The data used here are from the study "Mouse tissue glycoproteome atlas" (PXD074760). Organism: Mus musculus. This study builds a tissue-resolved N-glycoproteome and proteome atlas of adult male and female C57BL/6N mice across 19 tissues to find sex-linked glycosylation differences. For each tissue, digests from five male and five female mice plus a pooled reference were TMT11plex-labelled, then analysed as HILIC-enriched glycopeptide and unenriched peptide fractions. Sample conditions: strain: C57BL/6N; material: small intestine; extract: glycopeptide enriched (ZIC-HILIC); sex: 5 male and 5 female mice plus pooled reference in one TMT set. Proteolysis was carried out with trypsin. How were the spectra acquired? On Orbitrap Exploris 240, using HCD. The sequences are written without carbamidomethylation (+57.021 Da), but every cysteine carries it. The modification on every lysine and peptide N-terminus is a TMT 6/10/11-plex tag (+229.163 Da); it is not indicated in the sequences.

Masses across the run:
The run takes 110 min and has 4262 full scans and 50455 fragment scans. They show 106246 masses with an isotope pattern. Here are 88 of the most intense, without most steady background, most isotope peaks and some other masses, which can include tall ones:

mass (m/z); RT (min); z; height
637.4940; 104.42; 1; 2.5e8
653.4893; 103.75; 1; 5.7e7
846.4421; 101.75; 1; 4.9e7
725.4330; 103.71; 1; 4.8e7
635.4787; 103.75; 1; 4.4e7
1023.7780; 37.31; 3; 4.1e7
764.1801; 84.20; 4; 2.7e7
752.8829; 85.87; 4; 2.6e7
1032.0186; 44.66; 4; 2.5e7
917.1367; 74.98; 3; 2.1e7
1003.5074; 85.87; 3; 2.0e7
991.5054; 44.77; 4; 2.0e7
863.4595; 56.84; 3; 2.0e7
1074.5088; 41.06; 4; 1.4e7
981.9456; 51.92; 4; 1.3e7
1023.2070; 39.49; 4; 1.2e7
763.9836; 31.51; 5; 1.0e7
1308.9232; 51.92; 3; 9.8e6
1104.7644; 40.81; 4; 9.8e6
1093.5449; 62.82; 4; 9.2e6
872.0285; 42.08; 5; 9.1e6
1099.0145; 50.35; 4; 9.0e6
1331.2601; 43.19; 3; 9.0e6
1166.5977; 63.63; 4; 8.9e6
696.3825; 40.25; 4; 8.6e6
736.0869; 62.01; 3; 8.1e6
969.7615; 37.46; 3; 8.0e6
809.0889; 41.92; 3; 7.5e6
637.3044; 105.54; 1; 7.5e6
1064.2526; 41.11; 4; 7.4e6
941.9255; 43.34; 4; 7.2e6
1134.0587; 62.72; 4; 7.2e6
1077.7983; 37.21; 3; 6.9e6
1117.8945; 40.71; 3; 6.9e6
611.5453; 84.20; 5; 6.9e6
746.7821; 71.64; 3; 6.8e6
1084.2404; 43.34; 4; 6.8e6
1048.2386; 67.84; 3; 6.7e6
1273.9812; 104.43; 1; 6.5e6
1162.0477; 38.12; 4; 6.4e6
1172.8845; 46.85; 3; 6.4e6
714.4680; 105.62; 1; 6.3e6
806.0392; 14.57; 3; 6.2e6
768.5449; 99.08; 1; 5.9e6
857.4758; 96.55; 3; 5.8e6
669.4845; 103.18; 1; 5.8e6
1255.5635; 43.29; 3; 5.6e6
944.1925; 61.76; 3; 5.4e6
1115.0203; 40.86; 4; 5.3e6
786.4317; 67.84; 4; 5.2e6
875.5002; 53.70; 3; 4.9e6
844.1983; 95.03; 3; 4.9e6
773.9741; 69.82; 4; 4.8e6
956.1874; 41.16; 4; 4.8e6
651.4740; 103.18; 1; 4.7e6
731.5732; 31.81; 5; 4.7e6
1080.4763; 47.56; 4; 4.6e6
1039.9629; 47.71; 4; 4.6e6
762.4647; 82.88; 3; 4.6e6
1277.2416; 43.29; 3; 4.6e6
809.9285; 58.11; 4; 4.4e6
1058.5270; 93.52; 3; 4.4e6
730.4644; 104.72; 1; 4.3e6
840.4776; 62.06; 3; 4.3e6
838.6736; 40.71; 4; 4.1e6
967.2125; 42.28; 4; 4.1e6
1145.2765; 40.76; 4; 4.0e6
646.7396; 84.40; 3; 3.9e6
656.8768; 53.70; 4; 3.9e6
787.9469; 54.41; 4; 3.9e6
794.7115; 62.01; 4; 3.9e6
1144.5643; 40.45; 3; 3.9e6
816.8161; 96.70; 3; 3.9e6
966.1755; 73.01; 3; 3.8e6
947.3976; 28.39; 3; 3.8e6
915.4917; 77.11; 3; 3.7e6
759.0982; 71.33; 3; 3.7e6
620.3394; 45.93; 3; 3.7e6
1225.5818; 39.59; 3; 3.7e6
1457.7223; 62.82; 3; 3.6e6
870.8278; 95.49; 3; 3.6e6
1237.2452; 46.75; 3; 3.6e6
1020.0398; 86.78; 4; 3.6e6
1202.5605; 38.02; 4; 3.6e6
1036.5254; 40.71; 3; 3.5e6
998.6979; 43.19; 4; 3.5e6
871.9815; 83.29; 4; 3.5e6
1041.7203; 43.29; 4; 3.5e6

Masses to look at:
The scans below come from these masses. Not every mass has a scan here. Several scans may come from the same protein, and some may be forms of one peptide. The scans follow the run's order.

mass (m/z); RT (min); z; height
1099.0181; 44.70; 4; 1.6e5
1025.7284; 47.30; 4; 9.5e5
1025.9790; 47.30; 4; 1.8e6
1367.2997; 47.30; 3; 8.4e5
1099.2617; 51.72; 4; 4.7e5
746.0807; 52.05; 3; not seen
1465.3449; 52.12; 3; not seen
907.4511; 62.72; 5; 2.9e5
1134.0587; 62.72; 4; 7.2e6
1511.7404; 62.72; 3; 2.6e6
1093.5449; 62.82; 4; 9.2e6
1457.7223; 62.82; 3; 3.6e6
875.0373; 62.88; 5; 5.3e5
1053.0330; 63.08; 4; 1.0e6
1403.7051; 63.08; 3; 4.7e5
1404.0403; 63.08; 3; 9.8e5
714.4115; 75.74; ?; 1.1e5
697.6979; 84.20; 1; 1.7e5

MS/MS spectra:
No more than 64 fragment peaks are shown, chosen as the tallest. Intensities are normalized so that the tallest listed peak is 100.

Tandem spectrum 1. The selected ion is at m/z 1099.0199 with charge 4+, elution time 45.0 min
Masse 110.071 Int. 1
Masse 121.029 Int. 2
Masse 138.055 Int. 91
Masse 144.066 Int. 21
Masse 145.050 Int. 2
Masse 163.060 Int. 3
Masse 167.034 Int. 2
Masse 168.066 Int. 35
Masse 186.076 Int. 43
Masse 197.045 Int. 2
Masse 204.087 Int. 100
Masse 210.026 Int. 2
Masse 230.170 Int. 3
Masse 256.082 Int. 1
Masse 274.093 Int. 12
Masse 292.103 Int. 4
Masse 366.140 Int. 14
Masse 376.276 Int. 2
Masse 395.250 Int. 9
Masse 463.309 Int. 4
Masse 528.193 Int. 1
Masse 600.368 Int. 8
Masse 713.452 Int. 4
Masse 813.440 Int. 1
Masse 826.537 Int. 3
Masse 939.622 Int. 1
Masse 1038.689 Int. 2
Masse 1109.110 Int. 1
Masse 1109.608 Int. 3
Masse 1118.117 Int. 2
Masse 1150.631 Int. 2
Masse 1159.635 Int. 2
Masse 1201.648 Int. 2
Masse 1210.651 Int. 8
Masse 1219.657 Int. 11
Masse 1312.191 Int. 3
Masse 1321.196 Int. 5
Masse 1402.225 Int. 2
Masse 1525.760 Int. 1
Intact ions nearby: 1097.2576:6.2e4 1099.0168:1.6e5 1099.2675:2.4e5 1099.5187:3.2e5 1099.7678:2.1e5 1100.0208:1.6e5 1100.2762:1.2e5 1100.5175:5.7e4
Matched peaks: 376.276 -> y1 +K | 463.309 -> y2 +S | 600.368 -> y3 +H | 713.452 -> y4 +I | 826.537 -> y5 +I | 939.622 -> y6 +I | 1038.689 -> y7 +V | 138.055 -> HexNAc fragment oxonium | 144.066 -> HexNAc fragment oxonium | 168.066 -> HexNAc-2H2O oxonium | 186.076 -> HexNAc-H2O oxonium | 204.087 -> HexNAc oxonium | 274.093 -> NeuAc-H2O oxonium | 292.103 -> NeuAc oxonium | 366.140 -> HexHexNAc oxonium | 528.193 -> Hex2HexNAc oxonium | 813.440 -> Y1³⁺ | 1118.117 -> Y0²⁺ | 1219.657 -> Y1²⁺ | 1321.196 -> Y2²⁺ | 1402.225 -> Y3²⁺ | 110.071 -> immonium H | 230.170 -> tag ion
Proposed sequence: FTCNQTTDVIIIHSK, glycosylated (about 2158 Da of glycan, composition uncertain) [very likely]
From: Aminopeptidase N (Anpep, P97449)

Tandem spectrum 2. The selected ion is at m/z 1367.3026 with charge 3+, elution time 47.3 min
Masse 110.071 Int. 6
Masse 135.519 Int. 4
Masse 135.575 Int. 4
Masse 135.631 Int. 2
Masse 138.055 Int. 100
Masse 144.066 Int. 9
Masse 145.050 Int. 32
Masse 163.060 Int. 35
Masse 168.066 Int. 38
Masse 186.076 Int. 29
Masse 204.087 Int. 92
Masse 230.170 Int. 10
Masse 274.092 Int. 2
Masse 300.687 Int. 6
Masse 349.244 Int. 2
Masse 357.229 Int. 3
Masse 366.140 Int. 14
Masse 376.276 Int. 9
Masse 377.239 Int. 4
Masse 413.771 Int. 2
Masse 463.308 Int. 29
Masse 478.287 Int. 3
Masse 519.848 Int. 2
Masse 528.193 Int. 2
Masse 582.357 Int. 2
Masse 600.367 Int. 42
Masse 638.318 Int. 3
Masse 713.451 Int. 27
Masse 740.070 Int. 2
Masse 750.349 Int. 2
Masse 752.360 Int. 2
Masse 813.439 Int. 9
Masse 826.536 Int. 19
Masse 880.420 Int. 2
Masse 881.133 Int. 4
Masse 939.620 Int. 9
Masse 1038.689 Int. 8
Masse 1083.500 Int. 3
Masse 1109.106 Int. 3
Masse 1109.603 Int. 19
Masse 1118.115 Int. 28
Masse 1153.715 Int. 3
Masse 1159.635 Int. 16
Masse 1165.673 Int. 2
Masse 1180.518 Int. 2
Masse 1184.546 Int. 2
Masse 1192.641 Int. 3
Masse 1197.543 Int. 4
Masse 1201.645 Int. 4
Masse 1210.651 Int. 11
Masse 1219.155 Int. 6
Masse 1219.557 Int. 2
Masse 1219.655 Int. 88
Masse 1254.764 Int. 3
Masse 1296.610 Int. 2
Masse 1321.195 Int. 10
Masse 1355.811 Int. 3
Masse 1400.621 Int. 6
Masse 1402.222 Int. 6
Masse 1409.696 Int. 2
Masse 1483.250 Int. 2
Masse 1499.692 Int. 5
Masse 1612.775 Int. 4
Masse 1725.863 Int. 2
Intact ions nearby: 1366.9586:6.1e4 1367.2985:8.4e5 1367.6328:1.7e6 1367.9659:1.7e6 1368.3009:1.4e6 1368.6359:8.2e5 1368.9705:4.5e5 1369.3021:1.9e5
Matched peaks: 376.276 -> y1 +K | 463.308 -> y2 +S | 600.367 -> y3 +H | 300.687 -> y3²⁺ | 713.451 -> y4 +I | 357.229 -> y4²⁺ | 826.536 -> y5 +I | 413.771 -> y5²⁺ | 939.620 -> y6 +I | 1038.689 -> y7 +V | 519.848 -> y7²⁺ | 1153.715 -> y8 +D | 1254.764 -> y9 +T | 1355.811 -> y10 +T | 377.239 -> b1 +F | 478.287 -> b2 +T | 638.318 -> b3 +C | 752.360 -> b4 +N | 880.420 -> b5 +Q | 1197.543 -> b8 +TTD | 1296.610 -> b9 +V | 1409.696 -> b10 +I | 582.357 -> y3-H2O | 1180.518 -> b8-NH3 | 349.244 -> a1 | 138.055 -> HexNAc fragment oxonium | 144.066 -> HexNAc fragment oxonium | 168.066 -> HexNAc-2H2O oxonium | 186.076 -> HexNAc-H2O oxonium | 204.087 -> HexNAc oxonium | 366.140 -> HexHexNAc oxonium | 528.193 -> Hex2HexNAc oxonium | 813.439 -> Y1³⁺ | 881.133 -> Y2³⁺ | 1118.115 -> Y0²⁺ | 1219.655 -> Y1²⁺ | 1321.195 -> Y2²⁺ | 1402.222 -> Y3²⁺ | 1483.250 -> Y4²⁺ | 110.071 -> immonium H | 230.170 -> tag ion
Proposed sequence: FTCNQTTDVIIIHSK plus an N-glycan near 1865 Da; its composition is open [very likely]
From: Aminopeptidase N (Anpep, P97449)

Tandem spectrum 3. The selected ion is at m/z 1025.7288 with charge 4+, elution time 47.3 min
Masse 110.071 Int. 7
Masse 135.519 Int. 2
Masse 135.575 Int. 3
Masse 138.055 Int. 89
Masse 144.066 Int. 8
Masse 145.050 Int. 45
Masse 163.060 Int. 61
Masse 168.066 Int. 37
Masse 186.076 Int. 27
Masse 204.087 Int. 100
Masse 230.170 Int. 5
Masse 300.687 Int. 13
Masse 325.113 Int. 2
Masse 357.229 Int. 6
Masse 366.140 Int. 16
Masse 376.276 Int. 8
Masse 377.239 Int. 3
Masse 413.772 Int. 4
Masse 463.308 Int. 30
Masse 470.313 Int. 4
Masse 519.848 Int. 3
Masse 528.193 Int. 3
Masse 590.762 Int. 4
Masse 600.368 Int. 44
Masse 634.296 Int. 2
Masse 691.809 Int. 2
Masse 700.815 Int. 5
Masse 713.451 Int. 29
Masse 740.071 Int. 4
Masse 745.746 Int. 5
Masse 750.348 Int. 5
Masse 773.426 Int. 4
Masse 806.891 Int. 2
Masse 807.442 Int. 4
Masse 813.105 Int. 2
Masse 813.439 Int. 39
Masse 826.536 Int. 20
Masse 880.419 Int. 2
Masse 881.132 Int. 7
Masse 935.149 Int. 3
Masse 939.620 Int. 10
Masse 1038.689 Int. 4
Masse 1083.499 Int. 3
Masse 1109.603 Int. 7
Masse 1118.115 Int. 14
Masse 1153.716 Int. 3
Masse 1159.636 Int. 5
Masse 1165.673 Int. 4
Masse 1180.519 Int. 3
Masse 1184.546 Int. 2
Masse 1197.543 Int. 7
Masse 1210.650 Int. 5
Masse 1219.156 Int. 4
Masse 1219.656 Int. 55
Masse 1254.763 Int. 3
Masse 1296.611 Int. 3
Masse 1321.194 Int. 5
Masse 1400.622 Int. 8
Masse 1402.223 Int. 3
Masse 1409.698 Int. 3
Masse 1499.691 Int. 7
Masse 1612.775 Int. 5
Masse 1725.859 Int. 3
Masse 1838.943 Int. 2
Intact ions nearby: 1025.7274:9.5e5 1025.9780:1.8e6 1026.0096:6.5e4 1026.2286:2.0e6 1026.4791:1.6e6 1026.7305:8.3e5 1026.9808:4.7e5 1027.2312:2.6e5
Matched peaks: 376.276 -> y1 +K | 463.308 -> y2 +S | 600.368 -> y3 +H | 300.687 -> y3²⁺ | 713.451 -> y4 +I | 357.229 -> y4²⁺ | 826.536 -> y5 +I | 413.772 -> y5²⁺ | 939.620 -> y6 +I | 470.313 -> y6²⁺ | 1038.689 -> y7 +V | 519.848 -> y7²⁺ | 1153.716 -> y8 +D | 1254.763 -> y9 +T | 377.239 -> b1 +F | 880.419 -> b5 | 1197.543 -> b8 +TTD | 1296.611 -> b9 +V | 1409.698 -> b10 +I | 1180.519 -> b8-NH3 | 138.055 -> HexNAc fragment oxonium | 144.066 -> HexNAc fragment oxonium | 168.066 -> HexNAc-2H2O oxonium | 186.076 -> HexNAc-H2O oxonium | 204.087 -> HexNAc oxonium | 366.140 -> HexHexNAc oxonium | 528.193 -> Hex2HexNAc oxonium | 745.746 -> Y0³⁺ | 813.439 -> Y1³⁺ | 881.132 -> Y2³⁺ | 935.149 -> Y3³⁺ | 1118.115 -> Y0²⁺ | 1219.656 -> Y1²⁺ | 1321.194 -> Y2²⁺ | 1402.223 -> Y3²⁺ | 110.071 -> immonium H | 230.170 -> tag ion
Proposed sequence: FTCNQTTDVIIIHSK plus an N-glycan near 1865 Da; its composition is open [very likely]
From: Aminopeptidase N (Anpep, P97449)

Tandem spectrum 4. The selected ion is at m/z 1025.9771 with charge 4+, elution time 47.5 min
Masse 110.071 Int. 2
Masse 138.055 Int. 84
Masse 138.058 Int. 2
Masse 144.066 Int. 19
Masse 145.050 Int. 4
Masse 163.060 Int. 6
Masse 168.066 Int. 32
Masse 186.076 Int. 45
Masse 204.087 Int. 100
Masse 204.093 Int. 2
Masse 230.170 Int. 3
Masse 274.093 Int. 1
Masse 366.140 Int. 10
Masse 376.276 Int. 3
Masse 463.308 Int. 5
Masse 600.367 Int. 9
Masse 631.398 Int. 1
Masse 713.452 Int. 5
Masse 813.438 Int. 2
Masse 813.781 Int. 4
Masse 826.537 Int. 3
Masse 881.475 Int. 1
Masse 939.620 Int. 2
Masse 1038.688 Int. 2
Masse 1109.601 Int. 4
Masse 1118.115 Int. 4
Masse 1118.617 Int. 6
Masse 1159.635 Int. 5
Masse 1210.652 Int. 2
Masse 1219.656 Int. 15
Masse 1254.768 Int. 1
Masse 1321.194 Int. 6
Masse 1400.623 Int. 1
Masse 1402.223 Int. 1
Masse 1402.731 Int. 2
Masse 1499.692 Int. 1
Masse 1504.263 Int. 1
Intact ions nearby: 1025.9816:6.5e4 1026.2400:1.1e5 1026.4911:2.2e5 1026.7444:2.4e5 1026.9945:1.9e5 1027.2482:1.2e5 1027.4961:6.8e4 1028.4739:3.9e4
Matched peaks: 376.276 -> y1 +K | 463.308 -> y2 +S | 600.367 -> y3 +H | 713.452 -> y4 +I | 826.537 -> y5 +I | 939.620 -> y6 +I | 1038.688 -> y7 +V | 1254.768 -> y9 +TD | 138.055 -> HexNAc fragment oxonium | 144.066 -> HexNAc fragment oxonium | 168.066 -> HexNAc-2H2O oxonium | 186.076 -> HexNAc-H2O oxonium | 204.087 -> HexNAc oxonium | 366.140 -> HexHexNAc oxonium | 813.438 -> Y1³⁺ | 1118.115 -> Y0²⁺ | 1219.656 -> Y1²⁺ | 1321.194 -> Y2²⁺ | 1402.223 -> Y3²⁺ | 110.071 -> immonium H | 230.170 -> tag ion | 1118.617 -> Y0²⁺ 13C | 1402.731 -> Y3²⁺ 13C
Proposed sequence: FTCN[Glycan:HexNAc2Hex9]QTTDVIIIHSK at M+1 [very likely]
From: Aminopeptidase N (Anpep, P97449)

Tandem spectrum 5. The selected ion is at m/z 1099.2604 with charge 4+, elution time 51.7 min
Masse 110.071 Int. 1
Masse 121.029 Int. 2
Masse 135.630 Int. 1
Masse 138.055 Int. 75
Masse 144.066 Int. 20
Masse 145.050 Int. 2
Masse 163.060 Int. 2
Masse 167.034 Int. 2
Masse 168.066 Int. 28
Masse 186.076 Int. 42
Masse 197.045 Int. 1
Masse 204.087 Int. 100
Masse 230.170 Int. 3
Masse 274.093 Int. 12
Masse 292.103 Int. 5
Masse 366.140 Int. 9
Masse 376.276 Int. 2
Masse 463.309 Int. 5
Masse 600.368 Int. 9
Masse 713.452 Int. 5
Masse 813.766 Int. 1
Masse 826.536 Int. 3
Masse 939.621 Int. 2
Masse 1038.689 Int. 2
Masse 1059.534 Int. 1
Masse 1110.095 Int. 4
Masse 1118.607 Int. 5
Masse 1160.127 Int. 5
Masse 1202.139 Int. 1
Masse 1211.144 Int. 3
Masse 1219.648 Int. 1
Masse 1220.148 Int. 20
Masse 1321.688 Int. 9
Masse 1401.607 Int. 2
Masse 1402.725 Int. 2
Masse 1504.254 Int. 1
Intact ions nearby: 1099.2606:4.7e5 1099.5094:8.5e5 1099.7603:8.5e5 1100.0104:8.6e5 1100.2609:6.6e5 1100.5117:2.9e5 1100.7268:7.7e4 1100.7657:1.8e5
Matched peaks: none
Proposed sequence: none found

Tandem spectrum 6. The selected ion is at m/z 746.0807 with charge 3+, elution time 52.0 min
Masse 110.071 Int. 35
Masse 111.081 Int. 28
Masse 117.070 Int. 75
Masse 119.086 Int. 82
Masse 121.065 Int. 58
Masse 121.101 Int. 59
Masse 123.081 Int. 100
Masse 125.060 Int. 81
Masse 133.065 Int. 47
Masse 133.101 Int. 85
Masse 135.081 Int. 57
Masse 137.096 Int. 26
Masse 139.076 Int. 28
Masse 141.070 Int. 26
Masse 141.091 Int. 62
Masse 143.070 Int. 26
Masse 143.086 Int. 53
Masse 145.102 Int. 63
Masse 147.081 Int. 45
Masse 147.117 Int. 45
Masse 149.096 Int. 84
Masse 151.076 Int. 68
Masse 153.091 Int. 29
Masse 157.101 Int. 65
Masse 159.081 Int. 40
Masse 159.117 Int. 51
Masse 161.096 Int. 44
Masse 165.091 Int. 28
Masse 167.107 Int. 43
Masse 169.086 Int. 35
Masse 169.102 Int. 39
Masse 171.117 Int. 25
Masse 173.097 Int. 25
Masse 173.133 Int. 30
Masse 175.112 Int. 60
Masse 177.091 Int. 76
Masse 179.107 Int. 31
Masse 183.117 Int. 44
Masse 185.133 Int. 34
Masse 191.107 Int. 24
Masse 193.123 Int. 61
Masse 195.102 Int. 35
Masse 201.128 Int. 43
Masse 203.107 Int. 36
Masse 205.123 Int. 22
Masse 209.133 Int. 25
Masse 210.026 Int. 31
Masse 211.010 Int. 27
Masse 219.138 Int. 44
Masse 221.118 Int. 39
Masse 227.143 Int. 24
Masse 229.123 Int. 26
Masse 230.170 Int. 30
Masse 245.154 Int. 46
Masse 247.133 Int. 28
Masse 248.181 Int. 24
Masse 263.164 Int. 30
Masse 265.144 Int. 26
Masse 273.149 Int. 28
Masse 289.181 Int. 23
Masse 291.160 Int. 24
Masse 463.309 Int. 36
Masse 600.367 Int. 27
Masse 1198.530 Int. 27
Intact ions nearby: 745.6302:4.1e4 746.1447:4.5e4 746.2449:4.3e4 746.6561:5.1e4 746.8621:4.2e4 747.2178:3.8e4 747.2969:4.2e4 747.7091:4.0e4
Matched peaks: 463.309 -> y2 +SK | 600.367 -> y3 +H | 1198.530 -> b8 | 110.071 -> immonium H | 230.170 -> tag ion
Proposed sequence: FTCN[Deamidated]QTTDVIIIHSK [long shot]; or FTCNQ[Deamidated]TTDVIIIHSK [long shot]
From: Aminopeptidase N (Anpep, P97449), if the peptide is right

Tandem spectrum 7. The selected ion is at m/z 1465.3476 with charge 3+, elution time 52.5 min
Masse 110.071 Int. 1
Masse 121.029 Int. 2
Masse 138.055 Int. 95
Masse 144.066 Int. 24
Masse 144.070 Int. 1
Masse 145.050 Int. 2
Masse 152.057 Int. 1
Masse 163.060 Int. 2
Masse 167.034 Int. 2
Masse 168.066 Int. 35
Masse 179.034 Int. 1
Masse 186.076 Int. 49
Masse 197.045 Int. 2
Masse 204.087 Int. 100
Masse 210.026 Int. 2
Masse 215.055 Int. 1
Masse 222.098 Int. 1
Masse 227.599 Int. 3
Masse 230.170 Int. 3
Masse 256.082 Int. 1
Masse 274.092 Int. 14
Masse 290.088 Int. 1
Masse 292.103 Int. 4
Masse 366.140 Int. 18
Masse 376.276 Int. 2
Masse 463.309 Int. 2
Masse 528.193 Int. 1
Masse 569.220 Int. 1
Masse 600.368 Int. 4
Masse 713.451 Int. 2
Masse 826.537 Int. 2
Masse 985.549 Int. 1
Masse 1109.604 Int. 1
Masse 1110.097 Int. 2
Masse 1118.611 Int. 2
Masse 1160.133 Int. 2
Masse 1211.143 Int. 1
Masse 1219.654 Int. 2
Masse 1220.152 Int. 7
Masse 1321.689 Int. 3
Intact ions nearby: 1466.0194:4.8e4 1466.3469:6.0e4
Matched peaks: none
Proposed sequence: none found

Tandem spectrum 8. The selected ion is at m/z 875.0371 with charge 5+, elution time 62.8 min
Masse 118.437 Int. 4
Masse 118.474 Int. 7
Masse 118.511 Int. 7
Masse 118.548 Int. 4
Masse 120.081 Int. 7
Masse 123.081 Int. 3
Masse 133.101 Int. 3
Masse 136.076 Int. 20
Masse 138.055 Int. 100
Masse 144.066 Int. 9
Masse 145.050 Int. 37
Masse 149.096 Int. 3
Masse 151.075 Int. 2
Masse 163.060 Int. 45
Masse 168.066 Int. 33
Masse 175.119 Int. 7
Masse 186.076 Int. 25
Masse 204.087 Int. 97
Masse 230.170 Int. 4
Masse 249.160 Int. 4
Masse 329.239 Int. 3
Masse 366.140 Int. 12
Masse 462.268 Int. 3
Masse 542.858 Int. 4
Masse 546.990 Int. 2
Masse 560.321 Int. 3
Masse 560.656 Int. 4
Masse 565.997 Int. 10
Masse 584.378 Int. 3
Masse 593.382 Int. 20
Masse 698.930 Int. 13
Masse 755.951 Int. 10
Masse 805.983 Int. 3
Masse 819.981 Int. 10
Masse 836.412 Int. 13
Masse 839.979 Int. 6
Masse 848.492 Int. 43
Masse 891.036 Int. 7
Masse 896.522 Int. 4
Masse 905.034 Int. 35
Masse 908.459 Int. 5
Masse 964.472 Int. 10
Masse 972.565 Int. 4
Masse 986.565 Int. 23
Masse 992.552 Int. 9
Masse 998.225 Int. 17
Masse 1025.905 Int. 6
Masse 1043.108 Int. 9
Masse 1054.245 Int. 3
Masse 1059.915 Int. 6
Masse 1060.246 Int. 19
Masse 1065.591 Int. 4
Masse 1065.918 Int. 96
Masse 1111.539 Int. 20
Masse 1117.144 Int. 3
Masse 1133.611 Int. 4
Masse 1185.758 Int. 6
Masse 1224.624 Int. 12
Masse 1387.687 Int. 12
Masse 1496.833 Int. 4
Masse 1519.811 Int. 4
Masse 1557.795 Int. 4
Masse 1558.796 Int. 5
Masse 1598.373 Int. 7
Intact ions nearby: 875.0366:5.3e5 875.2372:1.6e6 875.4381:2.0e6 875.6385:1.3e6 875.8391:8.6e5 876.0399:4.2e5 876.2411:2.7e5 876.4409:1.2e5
Matched peaks: 175.119 -> y1 +R | 462.268 -> y4 +STV | 908.459 -> y8 | 329.239 -> b1 +V | 542.858 -> b7²⁺ | 1185.758 -> b8 +T | 593.382 -> b8²⁺ | 698.930 -> b10²⁺ +PN | 755.951 -> b11²⁺ +N | 819.981 -> b12²⁺ +Q | 848.492 -> b13²⁺ +G | 905.034 -> b14²⁺ +L | 986.565 -> b15²⁺ +Y | 1043.108 -> b16²⁺ +I | 584.378 -> b8-H2O²⁺ | 839.979 -> b13-NH3²⁺ | 896.522 -> b14-NH3²⁺ | 138.055 -> HexNAc fragment oxonium | 144.066 -> HexNAc fragment oxonium | 168.066 -> HexNAc-2H2O oxonium | 186.076 -> HexNAc-H2O oxonium | 204.087 -> HexNAc oxonium | 366.140 -> HexHexNAc oxonium | 998.225 -> Y0³⁺ | 1065.918 -> Y1³⁺ | 1133.611 -> Y2³⁺ | 1496.833 -> Y0²⁺ | 1598.373 -> Y1²⁺ | 120.081 -> immonium F | 136.076 -> immonium Y | 230.170 -> tag ion
Proposed sequence: VILRPYLTPNNQGLYIFQGN[Glycan:HexNAc2Hex6]STVR [very likely]
From: Aminopeptidase N (Anpep, P97449)

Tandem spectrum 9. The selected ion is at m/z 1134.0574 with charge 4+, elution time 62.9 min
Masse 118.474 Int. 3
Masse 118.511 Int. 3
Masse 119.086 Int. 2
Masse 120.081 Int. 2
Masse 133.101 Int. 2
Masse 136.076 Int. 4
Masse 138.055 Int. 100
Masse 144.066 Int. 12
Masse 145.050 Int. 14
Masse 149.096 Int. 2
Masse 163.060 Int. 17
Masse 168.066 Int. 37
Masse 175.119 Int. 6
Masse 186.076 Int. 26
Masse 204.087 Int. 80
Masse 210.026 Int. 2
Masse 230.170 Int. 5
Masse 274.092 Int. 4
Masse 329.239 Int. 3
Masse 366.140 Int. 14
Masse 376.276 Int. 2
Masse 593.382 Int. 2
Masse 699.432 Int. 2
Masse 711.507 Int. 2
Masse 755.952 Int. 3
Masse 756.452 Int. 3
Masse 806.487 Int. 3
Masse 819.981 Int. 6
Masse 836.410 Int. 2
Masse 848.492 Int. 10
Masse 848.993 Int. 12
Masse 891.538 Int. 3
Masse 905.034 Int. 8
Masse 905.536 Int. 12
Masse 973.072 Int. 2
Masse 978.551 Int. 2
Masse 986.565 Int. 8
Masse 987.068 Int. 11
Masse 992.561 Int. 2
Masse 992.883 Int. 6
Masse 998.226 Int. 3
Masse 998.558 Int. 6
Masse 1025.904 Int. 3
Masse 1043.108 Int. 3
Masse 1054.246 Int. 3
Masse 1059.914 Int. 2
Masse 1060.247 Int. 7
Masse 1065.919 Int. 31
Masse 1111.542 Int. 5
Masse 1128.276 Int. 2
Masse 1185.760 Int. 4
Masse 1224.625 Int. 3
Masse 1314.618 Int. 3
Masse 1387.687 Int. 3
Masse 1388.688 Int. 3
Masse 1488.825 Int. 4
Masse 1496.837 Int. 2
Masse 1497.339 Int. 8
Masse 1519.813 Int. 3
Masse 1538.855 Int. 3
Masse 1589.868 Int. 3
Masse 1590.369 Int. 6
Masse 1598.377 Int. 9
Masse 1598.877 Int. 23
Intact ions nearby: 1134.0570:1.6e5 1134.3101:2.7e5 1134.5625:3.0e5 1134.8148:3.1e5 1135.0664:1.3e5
Matched peaks: 175.119 -> y1 +R | 329.239 -> b1 +V | 711.507 -> b4 +ILR | 1185.760 -> b8 | 593.382 -> b8²⁺ | 755.952 -> b11²⁺ +PNN | 819.981 -> b12²⁺ +Q | 848.492 -> b13²⁺ +G | 905.034 -> b14²⁺ +L | 986.565 -> b15²⁺ +Y | 1043.108 -> b16²⁺ +I | 138.055 -> HexNAc fragment oxonium | 144.066 -> HexNAc fragment oxonium | 168.066 -> HexNAc-2H2O oxonium | 186.076 -> HexNAc-H2O oxonium | 204.087 -> HexNAc oxonium | 366.140 -> HexHexNAc oxonium | 998.226 -> Y0³⁺ | 1065.919 -> Y1³⁺ | 1496.837 -> Y0²⁺ | 1598.377 -> Y1²⁺ | 120.081 -> immonium F | 136.076 -> immonium Y | 230.170 -> tag ion | 756.452 -> b11²⁺ 13C | 848.993 -> b13²⁺ 13C | 905.536 -> b14²⁺ 13C | 987.068 -> b15²⁺ 13C | 998.558 -> Y0³⁺ 13C | 1497.339 -> Y0²⁺ 13C | 1598.877 -> Y1²⁺ 13C
Proposed sequence: VILRPYLTPNNQGLYIFQGN[Glycan:HexNAc2Hex7]STVR [very likely]
From: Aminopeptidase N (Anpep, P97449)

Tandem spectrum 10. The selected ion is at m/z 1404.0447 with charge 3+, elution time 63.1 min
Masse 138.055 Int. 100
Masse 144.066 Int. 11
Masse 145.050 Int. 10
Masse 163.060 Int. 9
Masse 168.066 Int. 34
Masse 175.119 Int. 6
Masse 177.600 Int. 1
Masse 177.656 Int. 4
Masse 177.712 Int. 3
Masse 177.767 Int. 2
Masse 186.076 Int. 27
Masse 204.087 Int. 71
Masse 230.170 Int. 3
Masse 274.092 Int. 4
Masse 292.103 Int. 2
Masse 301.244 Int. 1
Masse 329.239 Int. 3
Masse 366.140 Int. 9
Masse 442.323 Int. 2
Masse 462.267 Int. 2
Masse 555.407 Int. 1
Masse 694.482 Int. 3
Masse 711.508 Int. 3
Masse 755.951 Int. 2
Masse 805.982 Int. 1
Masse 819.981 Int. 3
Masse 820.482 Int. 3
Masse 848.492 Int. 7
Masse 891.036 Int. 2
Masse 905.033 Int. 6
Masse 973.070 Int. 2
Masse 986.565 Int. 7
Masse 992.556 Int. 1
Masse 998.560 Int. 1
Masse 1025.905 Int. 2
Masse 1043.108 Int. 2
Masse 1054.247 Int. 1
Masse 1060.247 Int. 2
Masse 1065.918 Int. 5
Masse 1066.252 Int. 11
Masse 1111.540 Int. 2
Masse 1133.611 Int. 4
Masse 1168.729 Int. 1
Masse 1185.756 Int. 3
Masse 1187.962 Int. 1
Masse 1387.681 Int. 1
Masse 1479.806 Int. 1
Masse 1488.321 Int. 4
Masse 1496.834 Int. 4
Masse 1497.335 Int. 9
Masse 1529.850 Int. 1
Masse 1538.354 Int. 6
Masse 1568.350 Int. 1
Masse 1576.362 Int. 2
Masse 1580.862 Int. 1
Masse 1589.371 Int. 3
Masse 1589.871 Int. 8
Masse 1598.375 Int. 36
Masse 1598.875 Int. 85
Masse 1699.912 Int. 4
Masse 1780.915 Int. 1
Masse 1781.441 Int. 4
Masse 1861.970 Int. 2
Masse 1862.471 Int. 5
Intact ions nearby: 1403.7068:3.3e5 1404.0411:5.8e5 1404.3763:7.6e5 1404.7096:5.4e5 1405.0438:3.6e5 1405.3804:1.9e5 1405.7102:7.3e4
Matched peaks: 175.119 -> y1 +R | 462.267 -> y4 +STV | 329.239 -> b1 +V | 442.323 -> b2 +I | 555.407 -> b3 +L | 711.508 -> b4 +R | 1185.756 -> b8 | 755.951 -> b11²⁺ +PNN | 819.981 -> b12²⁺ +Q | 848.492 -> b13²⁺ +G | 905.033 -> b14²⁺ +L | 986.565 -> b15²⁺ +Y | 1043.108 -> b16²⁺ +I | 694.482 -> b4-NH3 | 1168.729 -> b8-NH3 | 301.244 -> a1 | 138.055 -> HexNAc fragment oxonium | 144.066 -> HexNAc fragment oxonium | 168.066 -> HexNAc-2H2O oxonium | 186.076 -> HexNAc-H2O oxonium | 204.087 -> HexNAc oxonium | 366.140 -> HexHexNAc oxonium | 1065.918 -> Y1³⁺ | 1133.611 -> Y2³⁺ | 1496.834 -> Y0²⁺ | 1598.375 -> Y1²⁺ | 1699.912 -> Y2²⁺ | 1861.970 -> Y4²⁺ | 230.170 -> tag ion | 820.482 -> b12²⁺ 13C | 1066.252 -> Y1³⁺ 13C | 1497.335 -> Y0²⁺ 13C | 1598.875 -> Y1²⁺ 13C | 1862.471 -> Y4²⁺ 13C
Proposed sequence: VILRPYLTPNNQGLYIFQGNSTVR plus an N-glycan near 1216 Da; its composition is open, taking the precursor as the M+1 isotope peak [very likely]
From: Aminopeptidase N (Anpep, P97449)

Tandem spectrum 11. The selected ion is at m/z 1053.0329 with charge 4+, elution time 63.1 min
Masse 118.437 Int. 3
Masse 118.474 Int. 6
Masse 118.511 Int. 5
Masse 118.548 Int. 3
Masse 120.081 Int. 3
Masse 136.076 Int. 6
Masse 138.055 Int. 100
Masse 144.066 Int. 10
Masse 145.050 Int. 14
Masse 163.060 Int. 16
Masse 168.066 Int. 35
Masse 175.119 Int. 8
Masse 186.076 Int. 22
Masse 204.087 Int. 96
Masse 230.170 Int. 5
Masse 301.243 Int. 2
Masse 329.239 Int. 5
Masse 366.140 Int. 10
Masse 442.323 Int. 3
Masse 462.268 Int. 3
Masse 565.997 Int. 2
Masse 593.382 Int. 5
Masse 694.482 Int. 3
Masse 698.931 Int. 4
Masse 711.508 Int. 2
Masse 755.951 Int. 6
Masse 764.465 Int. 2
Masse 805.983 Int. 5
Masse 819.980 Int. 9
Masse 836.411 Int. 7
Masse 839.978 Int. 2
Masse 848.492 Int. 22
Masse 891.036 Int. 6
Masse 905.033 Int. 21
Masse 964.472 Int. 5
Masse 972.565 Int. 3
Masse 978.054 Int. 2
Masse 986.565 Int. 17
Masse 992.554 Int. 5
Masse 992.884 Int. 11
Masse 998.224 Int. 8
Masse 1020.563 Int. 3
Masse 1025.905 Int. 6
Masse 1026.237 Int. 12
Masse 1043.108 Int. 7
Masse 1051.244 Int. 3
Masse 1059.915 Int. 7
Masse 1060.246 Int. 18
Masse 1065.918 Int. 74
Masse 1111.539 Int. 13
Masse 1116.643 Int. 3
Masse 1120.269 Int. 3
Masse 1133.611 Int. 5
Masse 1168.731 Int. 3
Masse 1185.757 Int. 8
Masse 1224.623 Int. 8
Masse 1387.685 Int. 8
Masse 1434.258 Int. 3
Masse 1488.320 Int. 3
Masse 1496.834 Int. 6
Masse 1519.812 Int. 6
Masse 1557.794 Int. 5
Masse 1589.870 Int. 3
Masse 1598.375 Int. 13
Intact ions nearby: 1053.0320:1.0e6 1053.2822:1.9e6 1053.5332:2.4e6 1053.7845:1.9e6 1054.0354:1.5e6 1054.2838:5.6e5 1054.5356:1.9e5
Matched peaks: 175.119 -> y1 +R | 462.268 -> y4 +STV | 329.239 -> b1 +V | 442.323 -> b2 +I | 711.508 -> b4 +LR | 1185.757 -> b8 | 593.382 -> b8²⁺ | 698.931 -> b10²⁺ +PN | 755.951 -> b11²⁺ +N | 819.980 -> b12²⁺ +Q | 848.492 -> b13²⁺ +G | 905.033 -> b14²⁺ +L | 986.565 -> b15²⁺ +Y | 1043.108 -> b16²⁺ +I | 1116.643 -> b17²⁺ +F | 694.482 -> b4-NH3 | 1168.731 -> b8-NH3 | 839.978 -> b13-NH3²⁺ | 978.054 -> b15-NH3²⁺ | 301.243 -> a1 | 138.055 -> HexNAc fragment oxonium | 144.066 -> HexNAc fragment oxonium | 168.066 -> HexNAc-2H2O oxonium | 186.076 -> HexNAc-H2O oxonium | 204.087 -> HexNAc oxonium | 366.140 -> HexHexNAc oxonium | 998.224 -> Y0³⁺ | 1065.918 -> Y1³⁺ | 1133.611 -> Y2³⁺ | 1496.834 -> Y0²⁺ | 1598.375 -> Y1²⁺ | 120.081 -> immonium F | 136.076 -> immonium Y | 230.170 -> tag ion
Proposed sequence: VILRPYLTPNNQGLYIFQGNSTVR with an N-glycan of about 1216 Da, composition not settled [very likely]
From: Aminopeptidase N (Anpep, P97449)

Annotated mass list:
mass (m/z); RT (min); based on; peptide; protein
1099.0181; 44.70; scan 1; FTCNQTTDVIIIHSK plus an N-glycan near 2158 Da; its composition is open; Anpep
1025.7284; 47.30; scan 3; FTCNQTTDVIIIHSK, glycosylated (about 1865 Da of glycan, composition uncertain); Anpep
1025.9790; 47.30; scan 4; FTCN[Glycan:HexNAc2Hex9]QTTDVIIIHSK at M+1; Anpep
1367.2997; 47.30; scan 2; FTCNQTTDVIIIHSK, glycosylated (about 1865 Da of glycan, composition uncertain); Anpep
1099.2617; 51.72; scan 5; unassigned; -
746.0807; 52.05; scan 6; FTCN[Deamidated]QTTDVIIIHSK (only a guess); Anpep, if the peptide is right
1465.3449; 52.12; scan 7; unassigned; -
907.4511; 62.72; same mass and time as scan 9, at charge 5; VILRPYLTPNNQGLYIFQGN[Glycan:HexNAc2Hex7]STVR; Anpep
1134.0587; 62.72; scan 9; VILRPYLTPNNQGLYIFQGN[Glycan:HexNAc2Hex7]STVR; Anpep
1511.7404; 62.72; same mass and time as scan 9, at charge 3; VILRPYLTPNNQGLYIFQGN[Glycan:HexNAc2Hex7]STVR; Anpep
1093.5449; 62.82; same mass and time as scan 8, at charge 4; VILRPYLTPNNQGLYIFQGN[Glycan:HexNAc2Hex6]STVR; Anpep
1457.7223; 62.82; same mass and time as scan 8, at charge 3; VILRPYLTPNNQGLYIFQGN[Glycan:HexNAc2Hex6]STVR; Anpep
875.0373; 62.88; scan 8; VILRPYLTPNNQGLYIFQGN[Glycan:HexNAc2Hex6]STVR; Anpep
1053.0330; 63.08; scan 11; VILRPYLTPNNQGLYIFQGNSTVR with an N-glycan of about 1216 Da, composition not settled; Anpep
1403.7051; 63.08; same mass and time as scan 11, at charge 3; VILRPYLTPNNQGLYIFQGNSTVR carrying about 1216 Da of N-glycan of unsettled composition; Anpep
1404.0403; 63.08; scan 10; VILRPYLTPNNQGLYIFQGNSTVR carrying about 1216 Da of N-glycan of unsettled composition, taking the precursor as the M+1 isotope peak; Anpep
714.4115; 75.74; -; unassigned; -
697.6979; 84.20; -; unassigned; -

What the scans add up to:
- Scans 1, 2, 3, 4, 8, 9, 10 and 11: 2 peptides of Aminopeptidase N (Anpep, P97449). These scans cover residues 87-125 of its 966 residues. Scan 6 may belong here too.